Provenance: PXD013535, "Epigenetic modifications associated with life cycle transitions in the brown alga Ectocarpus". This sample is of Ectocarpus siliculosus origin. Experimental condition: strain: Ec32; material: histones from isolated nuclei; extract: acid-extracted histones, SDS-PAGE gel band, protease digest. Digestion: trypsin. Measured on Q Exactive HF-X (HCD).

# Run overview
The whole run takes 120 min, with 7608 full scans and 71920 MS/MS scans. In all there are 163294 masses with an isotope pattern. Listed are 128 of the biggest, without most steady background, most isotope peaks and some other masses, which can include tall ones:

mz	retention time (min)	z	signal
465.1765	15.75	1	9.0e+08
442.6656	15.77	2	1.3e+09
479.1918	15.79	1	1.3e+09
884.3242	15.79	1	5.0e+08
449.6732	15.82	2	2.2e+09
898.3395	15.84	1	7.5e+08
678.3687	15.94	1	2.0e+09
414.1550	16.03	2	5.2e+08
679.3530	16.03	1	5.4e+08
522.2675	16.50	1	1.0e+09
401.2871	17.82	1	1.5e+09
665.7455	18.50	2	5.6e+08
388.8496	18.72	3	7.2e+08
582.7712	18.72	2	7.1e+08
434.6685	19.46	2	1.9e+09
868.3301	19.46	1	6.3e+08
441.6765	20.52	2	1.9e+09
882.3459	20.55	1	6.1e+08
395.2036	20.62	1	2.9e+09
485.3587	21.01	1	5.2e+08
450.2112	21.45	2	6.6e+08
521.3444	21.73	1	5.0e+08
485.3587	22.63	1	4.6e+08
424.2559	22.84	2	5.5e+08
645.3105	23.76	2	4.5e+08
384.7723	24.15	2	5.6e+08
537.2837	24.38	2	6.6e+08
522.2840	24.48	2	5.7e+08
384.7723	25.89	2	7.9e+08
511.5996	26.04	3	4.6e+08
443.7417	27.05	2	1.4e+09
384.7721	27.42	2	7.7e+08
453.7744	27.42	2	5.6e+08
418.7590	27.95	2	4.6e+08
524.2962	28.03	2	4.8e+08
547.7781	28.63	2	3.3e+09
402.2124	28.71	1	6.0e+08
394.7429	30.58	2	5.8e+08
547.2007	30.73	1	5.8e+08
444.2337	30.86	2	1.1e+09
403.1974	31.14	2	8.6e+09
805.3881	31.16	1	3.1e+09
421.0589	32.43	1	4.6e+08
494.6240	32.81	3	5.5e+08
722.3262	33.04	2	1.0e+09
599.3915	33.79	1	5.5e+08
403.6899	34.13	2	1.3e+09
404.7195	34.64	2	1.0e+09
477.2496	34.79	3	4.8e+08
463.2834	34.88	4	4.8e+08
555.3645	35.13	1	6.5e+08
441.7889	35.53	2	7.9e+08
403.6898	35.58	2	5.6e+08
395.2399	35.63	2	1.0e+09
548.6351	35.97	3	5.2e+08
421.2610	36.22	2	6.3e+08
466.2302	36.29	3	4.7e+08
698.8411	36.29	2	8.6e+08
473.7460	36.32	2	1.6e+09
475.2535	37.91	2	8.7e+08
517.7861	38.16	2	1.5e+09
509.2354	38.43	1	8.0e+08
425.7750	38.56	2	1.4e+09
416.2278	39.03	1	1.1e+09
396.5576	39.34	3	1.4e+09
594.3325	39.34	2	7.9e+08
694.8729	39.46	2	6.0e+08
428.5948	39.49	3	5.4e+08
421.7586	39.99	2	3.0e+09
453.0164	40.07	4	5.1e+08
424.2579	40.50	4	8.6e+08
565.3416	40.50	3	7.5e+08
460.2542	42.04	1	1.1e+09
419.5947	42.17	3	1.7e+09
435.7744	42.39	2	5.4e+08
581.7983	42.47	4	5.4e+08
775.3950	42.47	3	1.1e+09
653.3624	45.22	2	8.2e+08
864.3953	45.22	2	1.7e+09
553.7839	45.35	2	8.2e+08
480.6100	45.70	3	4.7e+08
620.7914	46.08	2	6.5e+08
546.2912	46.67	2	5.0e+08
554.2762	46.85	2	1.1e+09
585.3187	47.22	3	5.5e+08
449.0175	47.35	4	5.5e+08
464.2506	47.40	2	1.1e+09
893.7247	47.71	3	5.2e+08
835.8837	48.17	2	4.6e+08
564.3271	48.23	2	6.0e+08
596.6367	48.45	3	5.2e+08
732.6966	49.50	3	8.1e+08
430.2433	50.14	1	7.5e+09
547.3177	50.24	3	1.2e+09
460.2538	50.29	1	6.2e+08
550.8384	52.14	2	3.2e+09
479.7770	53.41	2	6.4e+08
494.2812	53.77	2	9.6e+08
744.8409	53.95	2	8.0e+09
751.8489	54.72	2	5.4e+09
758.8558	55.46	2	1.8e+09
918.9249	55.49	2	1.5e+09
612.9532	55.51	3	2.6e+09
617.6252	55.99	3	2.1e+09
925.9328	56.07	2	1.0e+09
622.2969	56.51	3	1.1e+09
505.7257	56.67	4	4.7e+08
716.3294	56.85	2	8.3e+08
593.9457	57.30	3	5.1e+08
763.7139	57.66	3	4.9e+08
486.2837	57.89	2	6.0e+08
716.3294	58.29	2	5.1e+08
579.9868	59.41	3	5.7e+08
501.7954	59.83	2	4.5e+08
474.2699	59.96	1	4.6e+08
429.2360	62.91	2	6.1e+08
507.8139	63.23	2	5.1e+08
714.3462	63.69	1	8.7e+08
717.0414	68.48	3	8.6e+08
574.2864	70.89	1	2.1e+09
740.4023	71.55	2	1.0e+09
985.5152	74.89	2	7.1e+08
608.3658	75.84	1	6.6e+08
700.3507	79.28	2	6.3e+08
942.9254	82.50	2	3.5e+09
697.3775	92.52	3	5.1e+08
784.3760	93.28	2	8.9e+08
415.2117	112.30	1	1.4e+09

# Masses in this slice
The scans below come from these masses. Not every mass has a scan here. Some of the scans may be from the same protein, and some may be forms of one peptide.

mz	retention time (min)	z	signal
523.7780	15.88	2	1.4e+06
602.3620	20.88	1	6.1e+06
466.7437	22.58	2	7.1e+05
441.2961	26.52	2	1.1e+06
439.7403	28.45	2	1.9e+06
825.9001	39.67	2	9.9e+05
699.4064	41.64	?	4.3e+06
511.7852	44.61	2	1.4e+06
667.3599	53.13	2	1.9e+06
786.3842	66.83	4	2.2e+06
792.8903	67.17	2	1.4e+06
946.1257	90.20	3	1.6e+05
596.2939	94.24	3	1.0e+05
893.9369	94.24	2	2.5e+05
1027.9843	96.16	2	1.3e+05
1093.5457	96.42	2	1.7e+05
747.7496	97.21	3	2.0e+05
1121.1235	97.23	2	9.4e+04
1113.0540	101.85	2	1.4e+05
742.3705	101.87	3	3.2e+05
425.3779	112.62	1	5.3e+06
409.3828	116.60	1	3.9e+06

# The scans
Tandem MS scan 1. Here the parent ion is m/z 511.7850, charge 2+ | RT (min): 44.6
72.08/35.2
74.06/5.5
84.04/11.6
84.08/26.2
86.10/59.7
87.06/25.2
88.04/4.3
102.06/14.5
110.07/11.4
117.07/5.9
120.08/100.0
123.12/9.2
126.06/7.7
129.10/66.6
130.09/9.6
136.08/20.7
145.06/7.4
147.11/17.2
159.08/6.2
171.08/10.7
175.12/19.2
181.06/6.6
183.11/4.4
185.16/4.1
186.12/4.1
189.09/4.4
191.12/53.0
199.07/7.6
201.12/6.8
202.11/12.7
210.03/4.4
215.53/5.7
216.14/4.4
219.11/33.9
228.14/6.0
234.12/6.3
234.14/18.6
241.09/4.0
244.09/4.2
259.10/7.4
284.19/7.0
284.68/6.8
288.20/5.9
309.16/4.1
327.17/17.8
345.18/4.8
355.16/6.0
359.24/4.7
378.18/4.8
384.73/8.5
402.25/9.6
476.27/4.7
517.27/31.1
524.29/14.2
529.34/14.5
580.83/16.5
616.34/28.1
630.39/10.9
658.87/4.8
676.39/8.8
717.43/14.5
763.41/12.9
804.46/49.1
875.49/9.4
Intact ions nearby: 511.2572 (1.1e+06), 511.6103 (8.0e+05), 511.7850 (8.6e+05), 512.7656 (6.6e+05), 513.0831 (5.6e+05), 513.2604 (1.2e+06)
Peptide call: FASSTGLAIR
Confidence: 0.99
Alternative assignments: none
Source protein: Flavin-binding monooxygenase-like subfamily (Esi_0018_0025, D7FNG3)
Assigned peaks: {"T immonium": 74.06, "L/I immonium": 86.10, "F immonium": 120.08, "y1": 175.12, "a2": 191.12, "b2": 219.11, "y2": 288.20, "y3": 359.24, "y5": 529.34, "y6": 630.39, "y7": 717.43, "y8": 804.46, "y9": 875.49}
Probably co-isolated: GSNFVDNLR (2+, m/z 511.26): b2 145.06, b3 259.10, y3 402.25, y4 517.27, y5 616.34, y6 763.41

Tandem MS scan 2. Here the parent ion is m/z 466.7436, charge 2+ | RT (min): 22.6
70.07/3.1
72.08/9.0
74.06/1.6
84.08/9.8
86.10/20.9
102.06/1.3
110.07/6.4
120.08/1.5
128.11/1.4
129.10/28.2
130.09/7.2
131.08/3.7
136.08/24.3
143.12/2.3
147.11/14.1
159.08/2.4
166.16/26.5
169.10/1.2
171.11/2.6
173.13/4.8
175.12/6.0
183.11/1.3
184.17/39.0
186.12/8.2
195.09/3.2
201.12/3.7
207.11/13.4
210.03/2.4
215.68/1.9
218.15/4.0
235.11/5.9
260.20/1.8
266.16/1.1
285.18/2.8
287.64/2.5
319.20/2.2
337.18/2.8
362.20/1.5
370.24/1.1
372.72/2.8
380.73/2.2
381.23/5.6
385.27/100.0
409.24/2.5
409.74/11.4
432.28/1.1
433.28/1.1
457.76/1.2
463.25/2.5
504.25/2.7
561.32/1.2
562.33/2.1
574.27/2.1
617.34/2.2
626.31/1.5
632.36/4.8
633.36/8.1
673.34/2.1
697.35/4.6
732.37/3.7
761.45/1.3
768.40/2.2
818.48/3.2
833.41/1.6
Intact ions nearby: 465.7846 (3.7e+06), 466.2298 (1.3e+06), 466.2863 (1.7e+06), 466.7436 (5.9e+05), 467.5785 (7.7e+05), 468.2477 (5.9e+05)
Peptide call: VTDLNTNR
Confidence: 0.90
Alternative assignments: none
Source protein: Flavin-binding monooxygenase-like subfamily (Esi_0018_0025, D7FNG3)
Assigned peaks: {"V immonium": 72.08, "T immonium": 74.06, "L/I immonium": 86.10, "a2": 173.13, "y1": 175.12, "b2-H2O": 183.11, "b2": 201.12, "y4": 504.25, "y5": 617.34, "b6-H2O": 626.31, "y6": 732.37, "y7": 833.41}

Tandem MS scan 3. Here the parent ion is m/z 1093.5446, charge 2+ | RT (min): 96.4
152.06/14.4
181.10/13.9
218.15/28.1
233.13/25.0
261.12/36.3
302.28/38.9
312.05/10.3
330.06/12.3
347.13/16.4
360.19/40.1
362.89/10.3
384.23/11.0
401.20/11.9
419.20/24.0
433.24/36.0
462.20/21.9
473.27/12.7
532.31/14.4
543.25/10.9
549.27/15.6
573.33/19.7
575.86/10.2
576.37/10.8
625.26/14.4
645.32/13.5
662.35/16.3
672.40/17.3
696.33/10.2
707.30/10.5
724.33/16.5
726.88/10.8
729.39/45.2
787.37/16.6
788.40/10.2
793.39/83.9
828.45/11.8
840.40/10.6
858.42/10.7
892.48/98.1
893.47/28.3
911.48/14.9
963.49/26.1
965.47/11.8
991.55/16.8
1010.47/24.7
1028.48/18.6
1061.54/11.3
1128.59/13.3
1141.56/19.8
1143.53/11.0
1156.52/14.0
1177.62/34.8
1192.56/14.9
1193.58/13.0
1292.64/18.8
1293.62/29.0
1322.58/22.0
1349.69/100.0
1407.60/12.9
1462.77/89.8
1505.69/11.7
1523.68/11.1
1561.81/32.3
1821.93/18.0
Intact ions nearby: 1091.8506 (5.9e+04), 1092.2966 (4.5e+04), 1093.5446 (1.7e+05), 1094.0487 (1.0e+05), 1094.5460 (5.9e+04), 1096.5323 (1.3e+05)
Peptide call: YSNPYVLGDWVGYVNQLAK
Confidence: 0.99
Alternative assignments: none
Source protein: Flavin-binding monooxygenase-like subfamily (Esi_0018_0025, D7FNG3)
Assigned peaks: {"y2": 218.15, "b3-H2O": 347.13, "PYV internal": 360.19, "b4": 462.20, "PYVL internal": 473.27, "y5": 573.33, "b5": 625.26, "PYVLGD internal": 645.32, "y6": 672.40, "a6": 696.33, "b6-NH3": 707.30, "b6": 724.33, "y8": 892.48, "y16(2+)": 911.48, "y9": 991.55, "y10": 1177.62, "y11": 1292.64, "y12": 1349.69, "y13": 1462.77, "y14": 1561.81, "y16": 1821.93}

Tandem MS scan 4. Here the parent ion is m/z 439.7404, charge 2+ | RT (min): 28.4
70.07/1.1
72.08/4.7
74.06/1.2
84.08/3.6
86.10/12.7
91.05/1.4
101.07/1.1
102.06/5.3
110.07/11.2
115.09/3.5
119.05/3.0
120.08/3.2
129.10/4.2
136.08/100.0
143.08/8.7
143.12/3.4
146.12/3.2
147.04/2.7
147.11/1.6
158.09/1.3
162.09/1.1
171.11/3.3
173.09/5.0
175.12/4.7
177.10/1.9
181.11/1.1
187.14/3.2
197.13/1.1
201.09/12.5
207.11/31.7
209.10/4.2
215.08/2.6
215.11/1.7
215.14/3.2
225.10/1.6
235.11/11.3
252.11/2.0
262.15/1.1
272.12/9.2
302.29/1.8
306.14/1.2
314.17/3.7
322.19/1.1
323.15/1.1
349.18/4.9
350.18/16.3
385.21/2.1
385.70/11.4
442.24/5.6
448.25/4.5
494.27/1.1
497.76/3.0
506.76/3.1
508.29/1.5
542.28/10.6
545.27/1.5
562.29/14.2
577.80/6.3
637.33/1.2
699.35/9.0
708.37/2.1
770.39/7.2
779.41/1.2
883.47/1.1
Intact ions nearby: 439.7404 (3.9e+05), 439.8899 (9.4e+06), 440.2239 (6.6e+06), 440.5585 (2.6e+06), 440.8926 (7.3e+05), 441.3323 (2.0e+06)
Peptide call: VAAEVYAR
Confidence: 0.98
Alternative assignments: none
Source protein: Flavin-binding monooxygenase-like subfamily (Esi_0018_0025, D7FNG3)
Assigned peaks: {"V immonium": 72.08, "E immonium": 102.06, "Y immonium": 136.08, "a2": 143.12, "y1-NH3": 158.09, "b2": 171.11, "y1": 175.12, "AAE internal": 272.12, "y4": 508.29, "y5": 637.33, "y6": 708.37, "y7": 779.41}
Probably co-isolated: YAAEIAHNVSSR (3+, m/z 439.89): b2 235.11, y2 262.15, b3 306.14, y3 349.18, y4 448.25, y5 562.29, y6 699.35, y7 770.39, y8 883.47

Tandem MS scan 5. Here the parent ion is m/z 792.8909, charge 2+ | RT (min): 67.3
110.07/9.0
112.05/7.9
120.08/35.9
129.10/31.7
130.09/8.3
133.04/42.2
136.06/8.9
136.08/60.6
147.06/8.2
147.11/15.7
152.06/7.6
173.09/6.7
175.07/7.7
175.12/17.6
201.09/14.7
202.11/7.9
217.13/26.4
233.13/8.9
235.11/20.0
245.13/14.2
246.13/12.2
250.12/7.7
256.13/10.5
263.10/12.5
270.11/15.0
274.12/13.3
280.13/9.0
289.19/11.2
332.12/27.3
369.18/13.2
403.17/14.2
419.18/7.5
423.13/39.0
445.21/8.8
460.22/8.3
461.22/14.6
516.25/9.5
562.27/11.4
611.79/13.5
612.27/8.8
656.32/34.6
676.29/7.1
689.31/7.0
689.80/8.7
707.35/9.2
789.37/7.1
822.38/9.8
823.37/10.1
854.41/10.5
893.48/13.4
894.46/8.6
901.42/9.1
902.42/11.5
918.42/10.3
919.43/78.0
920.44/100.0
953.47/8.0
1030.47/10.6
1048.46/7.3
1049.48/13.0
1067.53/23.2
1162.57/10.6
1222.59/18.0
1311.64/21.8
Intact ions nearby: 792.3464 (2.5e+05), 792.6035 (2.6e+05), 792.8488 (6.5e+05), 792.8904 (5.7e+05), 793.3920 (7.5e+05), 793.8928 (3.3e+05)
Peptide call: SSVPFC[+71.0371]TQDFIAAK
Confidence: 0.40
Alternative assignments: none
Source protein: Uncharacterized protein (Esi_0080_0021, D7G794), if the peptide is right
Assigned peaks: {"F immonium": 120.08, "y1-H2O": 129.10, "y1-NH3": 130.09, "y1": 147.11, "b2": 175.07, "b3-H2O": 256.13, "y3": 289.19, "y11(2+)": 656.32, "y8": 893.48, "y9": 1067.53, "y11": 1311.64}

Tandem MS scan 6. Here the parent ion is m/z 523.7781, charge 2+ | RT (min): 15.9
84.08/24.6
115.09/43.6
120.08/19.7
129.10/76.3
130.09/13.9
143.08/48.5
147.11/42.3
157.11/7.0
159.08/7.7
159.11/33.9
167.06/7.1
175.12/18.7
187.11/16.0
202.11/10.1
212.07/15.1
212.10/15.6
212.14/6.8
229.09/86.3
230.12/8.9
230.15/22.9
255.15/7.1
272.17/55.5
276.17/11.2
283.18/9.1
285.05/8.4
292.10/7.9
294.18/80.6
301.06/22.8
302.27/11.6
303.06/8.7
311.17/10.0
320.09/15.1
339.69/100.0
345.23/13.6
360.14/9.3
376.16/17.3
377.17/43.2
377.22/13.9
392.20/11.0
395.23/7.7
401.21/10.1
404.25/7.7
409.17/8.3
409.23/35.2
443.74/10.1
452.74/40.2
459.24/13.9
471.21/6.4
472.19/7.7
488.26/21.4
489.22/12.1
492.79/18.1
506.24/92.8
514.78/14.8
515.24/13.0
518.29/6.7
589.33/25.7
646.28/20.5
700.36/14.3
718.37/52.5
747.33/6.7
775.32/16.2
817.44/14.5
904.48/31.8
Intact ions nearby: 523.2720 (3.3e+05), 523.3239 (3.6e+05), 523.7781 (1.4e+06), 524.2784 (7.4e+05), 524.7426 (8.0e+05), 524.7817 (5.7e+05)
Peptide call: AASVEANKEK
Confidence: 0.99
Alternative assignments: none
Source protein: Uncharacterized protein (Esi_0080_0021, D7G794)
Assigned peaks: {"K-NH3 immonium": 84.08, "a2": 115.09, "y1-H2O": 129.10, "y1-NH3": 130.09, "b2": 143.08, "y1": 147.11, "b3-H2O": 212.10, "b3": 230.12, "b4-H2O": 311.17, "y3": 404.25, "y7(2+)": 409.23, "y8-H2O(2+)": 443.74, "y8(2+)": 452.74, "y9(2+)": 488.26, "y4": 518.29, "y5": 589.33, "y6-H2O": 700.36, "y6": 718.37, "y7": 817.44, "y8": 904.48}

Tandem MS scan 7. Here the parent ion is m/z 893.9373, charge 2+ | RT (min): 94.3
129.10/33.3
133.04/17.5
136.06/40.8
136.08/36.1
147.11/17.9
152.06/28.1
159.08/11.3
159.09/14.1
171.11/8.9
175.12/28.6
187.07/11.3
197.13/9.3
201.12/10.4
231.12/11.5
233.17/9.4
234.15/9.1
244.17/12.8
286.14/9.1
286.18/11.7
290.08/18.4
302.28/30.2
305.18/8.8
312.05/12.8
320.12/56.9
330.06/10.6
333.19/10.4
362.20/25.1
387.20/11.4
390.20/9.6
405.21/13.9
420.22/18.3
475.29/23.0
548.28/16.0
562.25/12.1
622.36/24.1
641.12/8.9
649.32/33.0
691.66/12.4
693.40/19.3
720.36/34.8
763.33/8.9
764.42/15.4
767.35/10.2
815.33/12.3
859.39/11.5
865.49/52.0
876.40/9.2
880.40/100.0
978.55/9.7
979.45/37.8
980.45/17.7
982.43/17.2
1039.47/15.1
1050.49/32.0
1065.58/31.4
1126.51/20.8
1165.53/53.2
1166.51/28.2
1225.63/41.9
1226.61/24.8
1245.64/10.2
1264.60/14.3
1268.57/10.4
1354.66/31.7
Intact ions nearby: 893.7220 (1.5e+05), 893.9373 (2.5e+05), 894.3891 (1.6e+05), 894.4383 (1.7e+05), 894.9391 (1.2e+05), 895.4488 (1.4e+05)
Peptide call: GDFLEC[+57.0215]SITAAFLGASK
Confidence: 0.99
Alternative assignments: none
Source protein: Flavin-binding monooxygenase-like subfamily (Esi_0018_0025, D7FNG3)
Assigned peaks: {"y1-H2O": 129.10, "C(cam) immonium": 133.04, "y1": 147.11, "y2": 234.15, "ITA internal": 286.18, "y3": 305.18, "b3": 320.12, "y4": 362.20, "FLE internal": 390.20, "y5": 475.29, "b5": 562.25, "y6": 622.36, "y7": 693.40, "y8": 764.42, "y9": 865.49, "y10": 978.55, "y11": 1065.58, "b11": 1165.53, "y12": 1225.63, "y13": 1354.66}

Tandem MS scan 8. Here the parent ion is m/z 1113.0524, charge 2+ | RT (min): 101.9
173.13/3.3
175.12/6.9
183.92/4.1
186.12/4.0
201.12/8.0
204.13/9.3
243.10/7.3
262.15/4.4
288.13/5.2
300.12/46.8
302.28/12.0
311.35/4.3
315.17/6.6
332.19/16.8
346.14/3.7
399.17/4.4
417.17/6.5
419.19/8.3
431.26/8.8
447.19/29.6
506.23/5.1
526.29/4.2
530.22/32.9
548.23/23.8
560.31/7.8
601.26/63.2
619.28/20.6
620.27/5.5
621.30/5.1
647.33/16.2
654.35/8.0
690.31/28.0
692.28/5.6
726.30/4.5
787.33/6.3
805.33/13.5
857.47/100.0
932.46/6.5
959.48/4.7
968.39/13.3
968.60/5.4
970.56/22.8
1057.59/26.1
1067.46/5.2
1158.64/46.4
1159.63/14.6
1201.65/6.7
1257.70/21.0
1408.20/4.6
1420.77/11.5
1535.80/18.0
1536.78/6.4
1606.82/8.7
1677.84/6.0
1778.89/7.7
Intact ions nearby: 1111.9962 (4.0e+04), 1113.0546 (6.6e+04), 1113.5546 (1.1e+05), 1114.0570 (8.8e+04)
Peptide call: [+42.0106]-AEGFTAADYVTSLPLSEVQGK
Confidence: 0.99
Alternative assignments: none
Source protein: Uncharacterized protein (Esi_0029_0053, D7FVA5)
Assigned peaks: {"VT-CO internal": 173.13, "y2-H2O": 186.12, "VT internal": 201.12, "y2": 204.13, "b2": 243.10, "b3": 300.12, "y3-NH3": 315.17, "y3": 332.19, "a4": 419.19, "y4": 431.26, "b4": 447.19, "PLSEV internal": 526.29, "b5-H2O": 530.22, "b5": 548.23, "y5": 560.31, "b6-H2O": 601.26, "b6": 619.28, "y6": 647.33, "b7": 690.31, "b8-H2O": 787.33, "b8": 805.33, "y8": 857.47, "b9": 968.39, "y9": 970.56, "y10": 1057.59, "b10": 1067.46, "y11": 1158.64, "y12": 1257.70, "y13": 1420.77, "y14": 1535.80, "y15": 1606.82, "y16": 1677.84, "y17": 1778.89}

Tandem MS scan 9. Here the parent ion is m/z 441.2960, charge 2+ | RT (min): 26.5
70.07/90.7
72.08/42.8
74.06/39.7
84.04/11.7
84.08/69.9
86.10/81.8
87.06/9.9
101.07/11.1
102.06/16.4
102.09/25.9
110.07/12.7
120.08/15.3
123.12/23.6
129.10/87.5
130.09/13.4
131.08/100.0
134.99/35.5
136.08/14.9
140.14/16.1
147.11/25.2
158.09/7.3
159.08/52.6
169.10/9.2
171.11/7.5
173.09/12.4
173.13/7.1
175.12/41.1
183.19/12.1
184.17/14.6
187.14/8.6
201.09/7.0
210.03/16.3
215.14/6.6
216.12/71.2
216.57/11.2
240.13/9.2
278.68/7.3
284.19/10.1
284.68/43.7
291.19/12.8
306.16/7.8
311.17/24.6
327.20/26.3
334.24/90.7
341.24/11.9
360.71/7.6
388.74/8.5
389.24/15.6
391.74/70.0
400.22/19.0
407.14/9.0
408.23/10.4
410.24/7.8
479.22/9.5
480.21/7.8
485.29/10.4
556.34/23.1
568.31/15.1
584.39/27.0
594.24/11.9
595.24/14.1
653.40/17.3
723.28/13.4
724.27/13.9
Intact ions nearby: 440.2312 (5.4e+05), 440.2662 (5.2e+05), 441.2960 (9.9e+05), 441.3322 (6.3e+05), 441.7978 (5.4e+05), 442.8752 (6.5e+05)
Peptide call: unknown

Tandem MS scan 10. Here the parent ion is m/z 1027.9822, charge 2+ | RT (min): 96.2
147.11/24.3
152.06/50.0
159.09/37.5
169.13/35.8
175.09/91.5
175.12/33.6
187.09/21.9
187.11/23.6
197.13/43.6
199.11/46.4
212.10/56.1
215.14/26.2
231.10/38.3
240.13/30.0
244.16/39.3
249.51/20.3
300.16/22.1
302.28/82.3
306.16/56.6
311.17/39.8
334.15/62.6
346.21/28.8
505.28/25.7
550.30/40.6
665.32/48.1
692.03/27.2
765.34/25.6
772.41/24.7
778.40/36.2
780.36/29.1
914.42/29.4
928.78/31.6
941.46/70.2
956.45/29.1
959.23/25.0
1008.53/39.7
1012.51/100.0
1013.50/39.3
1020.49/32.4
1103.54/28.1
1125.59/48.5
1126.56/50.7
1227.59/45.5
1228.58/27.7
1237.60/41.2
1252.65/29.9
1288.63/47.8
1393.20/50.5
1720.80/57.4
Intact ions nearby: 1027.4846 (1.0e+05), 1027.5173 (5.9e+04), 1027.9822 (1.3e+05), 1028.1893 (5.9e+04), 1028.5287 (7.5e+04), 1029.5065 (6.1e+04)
Peptide call: FWSDTEYLAYLDGFAQK picked at isotope +1
Confidence: 0.99
Alternative assignments: none
Source protein: Flavin-binding monooxygenase-like subfamily (Esi_0018_0025, D7FNG3)
Assigned peaks: {"y1": 147.11, "W immonium": 159.09, "a2": 306.16, "b2": 334.15, "y3": 346.21, "y5": 550.30, "y6": 665.32, "y7": 778.40, "y8": 941.46, "y9": 1012.51, "y10": 1125.59, "y15": 1720.80}

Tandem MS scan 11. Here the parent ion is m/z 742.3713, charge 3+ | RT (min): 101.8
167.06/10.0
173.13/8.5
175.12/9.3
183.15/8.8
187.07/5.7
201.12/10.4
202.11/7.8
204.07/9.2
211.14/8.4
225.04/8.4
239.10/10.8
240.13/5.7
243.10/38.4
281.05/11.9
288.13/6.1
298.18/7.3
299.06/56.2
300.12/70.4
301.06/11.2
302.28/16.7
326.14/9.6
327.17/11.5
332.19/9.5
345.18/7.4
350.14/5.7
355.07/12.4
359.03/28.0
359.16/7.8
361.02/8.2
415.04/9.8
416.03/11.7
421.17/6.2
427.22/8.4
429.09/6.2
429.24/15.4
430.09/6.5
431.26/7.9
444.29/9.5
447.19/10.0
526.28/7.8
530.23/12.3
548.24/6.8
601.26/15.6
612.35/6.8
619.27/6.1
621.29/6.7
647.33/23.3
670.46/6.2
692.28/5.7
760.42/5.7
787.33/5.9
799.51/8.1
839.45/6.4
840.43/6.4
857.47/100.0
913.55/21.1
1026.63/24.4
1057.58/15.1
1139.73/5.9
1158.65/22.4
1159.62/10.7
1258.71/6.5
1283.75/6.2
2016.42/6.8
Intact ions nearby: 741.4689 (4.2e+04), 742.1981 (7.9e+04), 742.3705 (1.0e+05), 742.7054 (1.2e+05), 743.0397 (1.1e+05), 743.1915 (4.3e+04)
Same neutral mass as scan 8, at another charge and at about the same time. Shared peaks include scan 8's b5, b6, y3, y4, y6, y8, y10 and y11.
Peptide call: [+42.0106]-AEGFTAADYVTSLPLSEVQGK
Confidence: 0.99
Alternative assignments: none
Source protein: Uncharacterized protein (Esi_0029_0053, D7FVA5)
Assigned peaks: {"VT-CO internal": 173.13, "LP-CO internal": 183.15, "EG internal": 187.07, "VT internal": 201.12, "LP internal": 211.14, "b2": 243.10, "SLP internal": 298.18, "b3": 300.12, "y3": 332.19, "ADY internal": 350.14, "TAAD internal": 359.16, "AADY internal": 421.17, "PLSE internal": 427.22, "y8(2+)": 429.24, "y4": 431.26, "b4": 447.19, "PLSEV internal": 526.28, "b5-H2O": 530.23, "b5": 548.24, "b6-H2O": 601.26, "b6": 619.27, "y6": 647.33, "y7": 760.42, "b8-H2O": 787.33, "y16(2+)": 839.45, "y8-NH3": 840.43, "y8": 857.47, "y10": 1057.58, "y11": 1158.65}

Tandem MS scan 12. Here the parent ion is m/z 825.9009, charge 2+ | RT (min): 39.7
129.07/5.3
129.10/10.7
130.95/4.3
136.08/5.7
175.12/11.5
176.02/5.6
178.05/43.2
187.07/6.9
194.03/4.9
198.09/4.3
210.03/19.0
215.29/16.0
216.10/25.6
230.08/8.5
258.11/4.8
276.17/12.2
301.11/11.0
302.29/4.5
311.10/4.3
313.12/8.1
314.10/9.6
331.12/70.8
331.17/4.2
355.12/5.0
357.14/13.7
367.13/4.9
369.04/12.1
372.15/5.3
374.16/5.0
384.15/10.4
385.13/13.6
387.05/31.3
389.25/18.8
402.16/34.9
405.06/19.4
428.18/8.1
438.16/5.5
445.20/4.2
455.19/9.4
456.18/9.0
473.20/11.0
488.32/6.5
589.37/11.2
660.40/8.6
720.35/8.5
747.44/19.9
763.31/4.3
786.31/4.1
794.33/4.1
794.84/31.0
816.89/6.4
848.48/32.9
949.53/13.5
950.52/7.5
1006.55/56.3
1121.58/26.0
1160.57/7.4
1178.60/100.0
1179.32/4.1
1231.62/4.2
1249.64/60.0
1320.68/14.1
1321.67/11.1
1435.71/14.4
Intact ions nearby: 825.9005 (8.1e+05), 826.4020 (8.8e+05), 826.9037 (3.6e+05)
Peptide call: TNDAAGDGTTSATVLTR
Confidence: 0.99
Alternative assignments: none
Source protein: Uncharacterized protein (Esi_0161_0060, D7FLV5)
Assigned peaks: {"AG internal": 129.07, "y1": 175.12, "DA internal": 187.07, "b2-H2O": 198.09, "b2": 216.10, "ND internal": 230.08, "DAA internal": 258.11, "y2": 276.17, "NDA internal": 301.11, "b3-H2O": 313.12, "b3-NH3": 314.10, "b3": 331.12, "a4": 374.16, "b4-H2O": 384.15, "b4-NH3": 385.13, "y3": 389.25, "b4": 402.16, "a5": 445.20, "b5-H2O": 455.19, "b5-NH3": 456.18, "b5": 473.20, "y4": 488.32, "y5": 589.37, "y6": 660.40, "y7": 747.44, "p-H2O(2+)": 816.89, "y8": 848.48, "y9": 949.53, "y10": 1006.55, "y11": 1121.58, "y12": 1178.60, "y13": 1249.64, "y14": 1320.68, "y15": 1435.71}

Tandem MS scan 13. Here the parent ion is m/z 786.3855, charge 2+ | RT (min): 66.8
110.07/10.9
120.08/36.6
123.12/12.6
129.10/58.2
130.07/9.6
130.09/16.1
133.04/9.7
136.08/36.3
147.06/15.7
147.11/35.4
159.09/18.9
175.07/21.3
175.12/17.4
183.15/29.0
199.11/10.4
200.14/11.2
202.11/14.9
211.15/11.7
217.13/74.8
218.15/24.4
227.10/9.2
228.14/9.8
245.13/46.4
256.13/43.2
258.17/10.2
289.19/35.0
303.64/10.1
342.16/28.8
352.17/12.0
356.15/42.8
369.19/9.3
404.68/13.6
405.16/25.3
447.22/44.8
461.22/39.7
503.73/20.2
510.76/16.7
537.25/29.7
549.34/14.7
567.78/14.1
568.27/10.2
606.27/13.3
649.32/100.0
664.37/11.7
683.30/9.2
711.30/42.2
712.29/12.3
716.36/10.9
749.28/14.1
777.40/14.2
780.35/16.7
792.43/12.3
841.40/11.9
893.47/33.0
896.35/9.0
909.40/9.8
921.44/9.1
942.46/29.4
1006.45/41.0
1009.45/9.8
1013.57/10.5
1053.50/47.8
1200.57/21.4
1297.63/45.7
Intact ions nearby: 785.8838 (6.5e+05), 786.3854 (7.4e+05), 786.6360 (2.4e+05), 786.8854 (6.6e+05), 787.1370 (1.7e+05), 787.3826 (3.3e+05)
Peptide call: SSVPFC[+57.0215]TQDFIAAK picked at isotope +1
Confidence: 0.99
Alternative assignments: none
Source protein: Uncharacterized protein (Esi_0080_0021, D7G794)
Assigned peaks: {"F immonium": 120.08, "y1-H2O": 129.10, "y1-NH3": 130.09, "C(cam) immonium": 133.04, "y1": 147.11, "b2": 175.07, "y2-H2O": 200.14, "y2": 218.15, "b3-H2O": 256.13, "y3": 289.19, "PFC[+57.0215] internal": 405.16, "DFIA internal": 447.22, "y5": 549.34, "y11(2+)": 649.32, "y6": 664.37, "y7": 792.43, "y8": 893.47, "y9": 1053.50, "y10": 1200.57, "y11": 1297.63}

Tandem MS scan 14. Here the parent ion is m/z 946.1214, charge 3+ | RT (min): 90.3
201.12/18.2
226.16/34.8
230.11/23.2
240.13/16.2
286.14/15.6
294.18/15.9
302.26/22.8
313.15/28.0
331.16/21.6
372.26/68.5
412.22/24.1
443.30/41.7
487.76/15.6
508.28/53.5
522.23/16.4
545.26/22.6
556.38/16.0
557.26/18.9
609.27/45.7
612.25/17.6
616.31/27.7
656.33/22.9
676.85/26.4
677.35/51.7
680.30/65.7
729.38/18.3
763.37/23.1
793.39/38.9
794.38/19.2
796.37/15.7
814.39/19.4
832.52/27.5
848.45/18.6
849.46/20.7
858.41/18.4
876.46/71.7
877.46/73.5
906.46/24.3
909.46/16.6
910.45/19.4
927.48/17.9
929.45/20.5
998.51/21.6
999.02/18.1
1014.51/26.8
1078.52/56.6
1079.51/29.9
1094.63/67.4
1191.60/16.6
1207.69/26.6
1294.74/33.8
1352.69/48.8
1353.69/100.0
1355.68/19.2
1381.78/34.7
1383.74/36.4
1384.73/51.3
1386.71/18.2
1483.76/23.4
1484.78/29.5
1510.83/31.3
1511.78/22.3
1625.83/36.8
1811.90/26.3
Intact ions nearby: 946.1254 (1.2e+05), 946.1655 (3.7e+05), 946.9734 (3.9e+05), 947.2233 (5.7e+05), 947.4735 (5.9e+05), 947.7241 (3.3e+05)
Peptide call: EEVAQVGTISANSETEIGDLIASAM[+15.9949]ER
Confidence: 0.90
Alternative assignments: none
Source protein: Uncharacterized protein (Esi_0161_0060, D7FLV5)
Assigned peaks: {"IGD internal": 286.14, "y4": 522.23, "y5-CH4SO": 545.26, "b5": 557.26, "y5": 609.27, "y6-CH4SO": 616.31, "b6": 656.33, "y6": 680.30, "y7-CH4SO": 729.38, "y7": 793.39, "b8-H2O": 796.37, "b8": 814.39, "y8": 906.46, "b9-H2O": 909.46, "b9-NH3": 910.45, "b9": 927.48, "b10": 1014.51, "y10": 1078.52, "y11": 1191.60}
Probably co-isolated: TAGTVDGYSYSTANKTSGVLWDESSLFDYLLAPKK (4+, m/z 946.97): b3 230.11, b4 331.16, y3 372.26, y4 443.30, y5 556.38, y7 832.52, y9 1094.63, y11 1294.74, y12 1381.78, y14 1625.83

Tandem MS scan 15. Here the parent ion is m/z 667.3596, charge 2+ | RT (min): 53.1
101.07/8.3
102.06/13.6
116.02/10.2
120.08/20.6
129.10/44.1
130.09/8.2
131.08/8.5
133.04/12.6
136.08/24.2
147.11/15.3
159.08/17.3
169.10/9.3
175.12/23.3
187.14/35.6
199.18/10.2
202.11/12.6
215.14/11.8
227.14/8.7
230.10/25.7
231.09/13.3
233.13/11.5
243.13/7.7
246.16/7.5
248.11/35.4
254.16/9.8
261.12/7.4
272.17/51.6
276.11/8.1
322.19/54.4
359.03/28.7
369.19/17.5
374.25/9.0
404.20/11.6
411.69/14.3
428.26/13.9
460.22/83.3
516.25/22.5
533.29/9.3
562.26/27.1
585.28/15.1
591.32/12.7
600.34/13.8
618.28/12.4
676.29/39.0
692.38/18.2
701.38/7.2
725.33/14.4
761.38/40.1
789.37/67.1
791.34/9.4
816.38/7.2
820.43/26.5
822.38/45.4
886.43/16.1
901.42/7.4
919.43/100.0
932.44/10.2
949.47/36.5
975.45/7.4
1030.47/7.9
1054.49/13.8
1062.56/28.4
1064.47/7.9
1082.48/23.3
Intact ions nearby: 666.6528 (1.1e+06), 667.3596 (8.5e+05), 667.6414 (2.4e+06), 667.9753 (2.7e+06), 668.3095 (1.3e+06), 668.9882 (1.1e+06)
Peptide call: SAILEQTYGVPR
Confidence: 0.99
Alternative assignments: none
Source protein: Uncharacterized protein (Esi_0161_0060, D7FLV5)
Assigned peaks: {"Q immonium": 101.07, "E immonium": 102.06, "a2": 131.08, "Y immonium": 136.08, "b2": 159.08, "y1": 175.12, "y2-H2O": 254.16, "b3": 272.17, "y4": 428.26, "y5": 591.32, "y6": 692.38, "y7": 820.43, "y8-NH3": 932.44, "y8": 949.47, "b10": 1062.56}

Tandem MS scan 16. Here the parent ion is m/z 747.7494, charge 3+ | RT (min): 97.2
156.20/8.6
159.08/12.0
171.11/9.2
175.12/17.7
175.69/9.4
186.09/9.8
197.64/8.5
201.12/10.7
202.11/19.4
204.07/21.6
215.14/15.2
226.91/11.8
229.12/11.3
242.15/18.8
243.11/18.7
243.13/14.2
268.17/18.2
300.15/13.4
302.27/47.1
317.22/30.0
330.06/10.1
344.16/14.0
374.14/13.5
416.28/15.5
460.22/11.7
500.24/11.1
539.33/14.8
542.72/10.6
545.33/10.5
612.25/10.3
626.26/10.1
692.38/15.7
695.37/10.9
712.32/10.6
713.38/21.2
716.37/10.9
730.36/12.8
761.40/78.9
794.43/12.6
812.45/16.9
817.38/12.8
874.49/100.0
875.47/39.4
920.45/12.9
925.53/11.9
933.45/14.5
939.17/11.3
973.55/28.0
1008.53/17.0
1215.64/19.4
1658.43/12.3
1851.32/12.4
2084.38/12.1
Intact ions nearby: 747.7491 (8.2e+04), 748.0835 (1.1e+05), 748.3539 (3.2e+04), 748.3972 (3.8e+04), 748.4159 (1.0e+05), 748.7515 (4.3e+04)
Peptide call: ATLQDLAVLTGGQVISEEVGLK
Confidence: 0.90
Alternative assignments: none
Source protein: Uncharacterized protein (Esi_0161_0060, D7FLV5)
Assigned peaks: {"GGQ internal": 243.11, "b3-H2O": 268.17, "DLA internal": 300.15, "y3": 317.22, "TGGQ internal": 344.16, "y4": 416.28, "y5": 545.33, "b7-H2O": 695.37, "b7": 713.38, "y7": 761.40, "b8-H2O": 794.43, "b8": 812.45, "y8": 874.49, "b9": 925.53, "y9": 973.55, "y12": 1215.64}

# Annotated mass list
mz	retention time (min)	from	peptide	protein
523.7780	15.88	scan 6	AASVEANKEK	Uncharacterized protein (D7G794)
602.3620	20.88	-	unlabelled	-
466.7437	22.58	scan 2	VTDLNTNR	Flavin-binding monooxygenase-like subfamily (D7FNG3)
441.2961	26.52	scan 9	unlabelled	-
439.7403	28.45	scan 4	VAAEVYAR	Flavin-binding monooxygenase-like subfamily (D7FNG3)
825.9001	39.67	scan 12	TNDAAGDGTTSATVLTR	Uncharacterized protein (D7FLV5)
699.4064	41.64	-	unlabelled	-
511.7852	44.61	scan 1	FASSTGLAIR	Flavin-binding monooxygenase-like subfamily (D7FNG3)
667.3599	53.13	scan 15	SAILEQTYGVPR	Uncharacterized protein (D7FLV5)
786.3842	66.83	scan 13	SSVPFC[+57.0215]TQDFIAAK picked at isotope +1	Uncharacterized protein (D7G794)
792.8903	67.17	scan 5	SSVPFC[+71.0371]TQDFIAAK (only a guess)	Uncharacterized protein (D7G794), if the peptide is right
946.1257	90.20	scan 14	EEVAQVGTISANSETEIGDLIASAM[+15.9949]ER	Uncharacterized protein (D7FLV5)
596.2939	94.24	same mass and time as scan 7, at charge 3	GDFLEC[+57.0215]SITAAFLGASK	Flavin-binding monooxygenase-like subfamily (D7FNG3)
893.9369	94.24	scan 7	GDFLEC[+57.0215]SITAAFLGASK	Flavin-binding monooxygenase-like subfamily (D7FNG3)
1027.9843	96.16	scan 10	FWSDTEYLAYLDGFAQK picked at isotope +1	Flavin-binding monooxygenase-like subfamily (D7FNG3)
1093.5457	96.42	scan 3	YSNPYVLGDWVGYVNQLAK	Flavin-binding monooxygenase-like subfamily (D7FNG3)
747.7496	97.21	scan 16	ATLQDLAVLTGGQVISEEVGLK	Uncharacterized protein (D7FLV5)
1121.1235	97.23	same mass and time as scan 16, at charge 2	ATLQDLAVLTGGQVISEEVGLK	Uncharacterized protein (D7FLV5)
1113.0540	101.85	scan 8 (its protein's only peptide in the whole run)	[+42.0106]-AEGFTAADYVTSLPLSEVQGK	Uncharacterized protein (D7FVA5) (rests on one peptide)
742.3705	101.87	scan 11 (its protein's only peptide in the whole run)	[+42.0106]-AEGFTAADYVTSLPLSEVQGK	Uncharacterized protein (D7FVA5) (rests on one peptide)
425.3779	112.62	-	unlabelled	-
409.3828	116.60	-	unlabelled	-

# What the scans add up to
- Scans 1, 2, 3, 4, 7 and 10: 6 peptides of Flavin-binding monooxygenase-like subfamily (Esi_0018_0025, D7FNG3). These scans cover residues 85-101, 224-233, 249-256, 259-277, 517-524 and 528-544 of its 559 residues.
- Scans 6 and 13: 2 peptides of Uncharacterized protein (Esi_0080_0021, D7G794). These scans cover residues 39-52 and 63-72 of its 109 residues. Scan 5 may belong here too.
- Scans 12, 14, 15 and 16: 4 peptides of Uncharacterized protein (Esi_0161_0060, D7FLV5). These scans cover residues 59-70, 103-119, 164-190 and 309-330 of its 578 residues.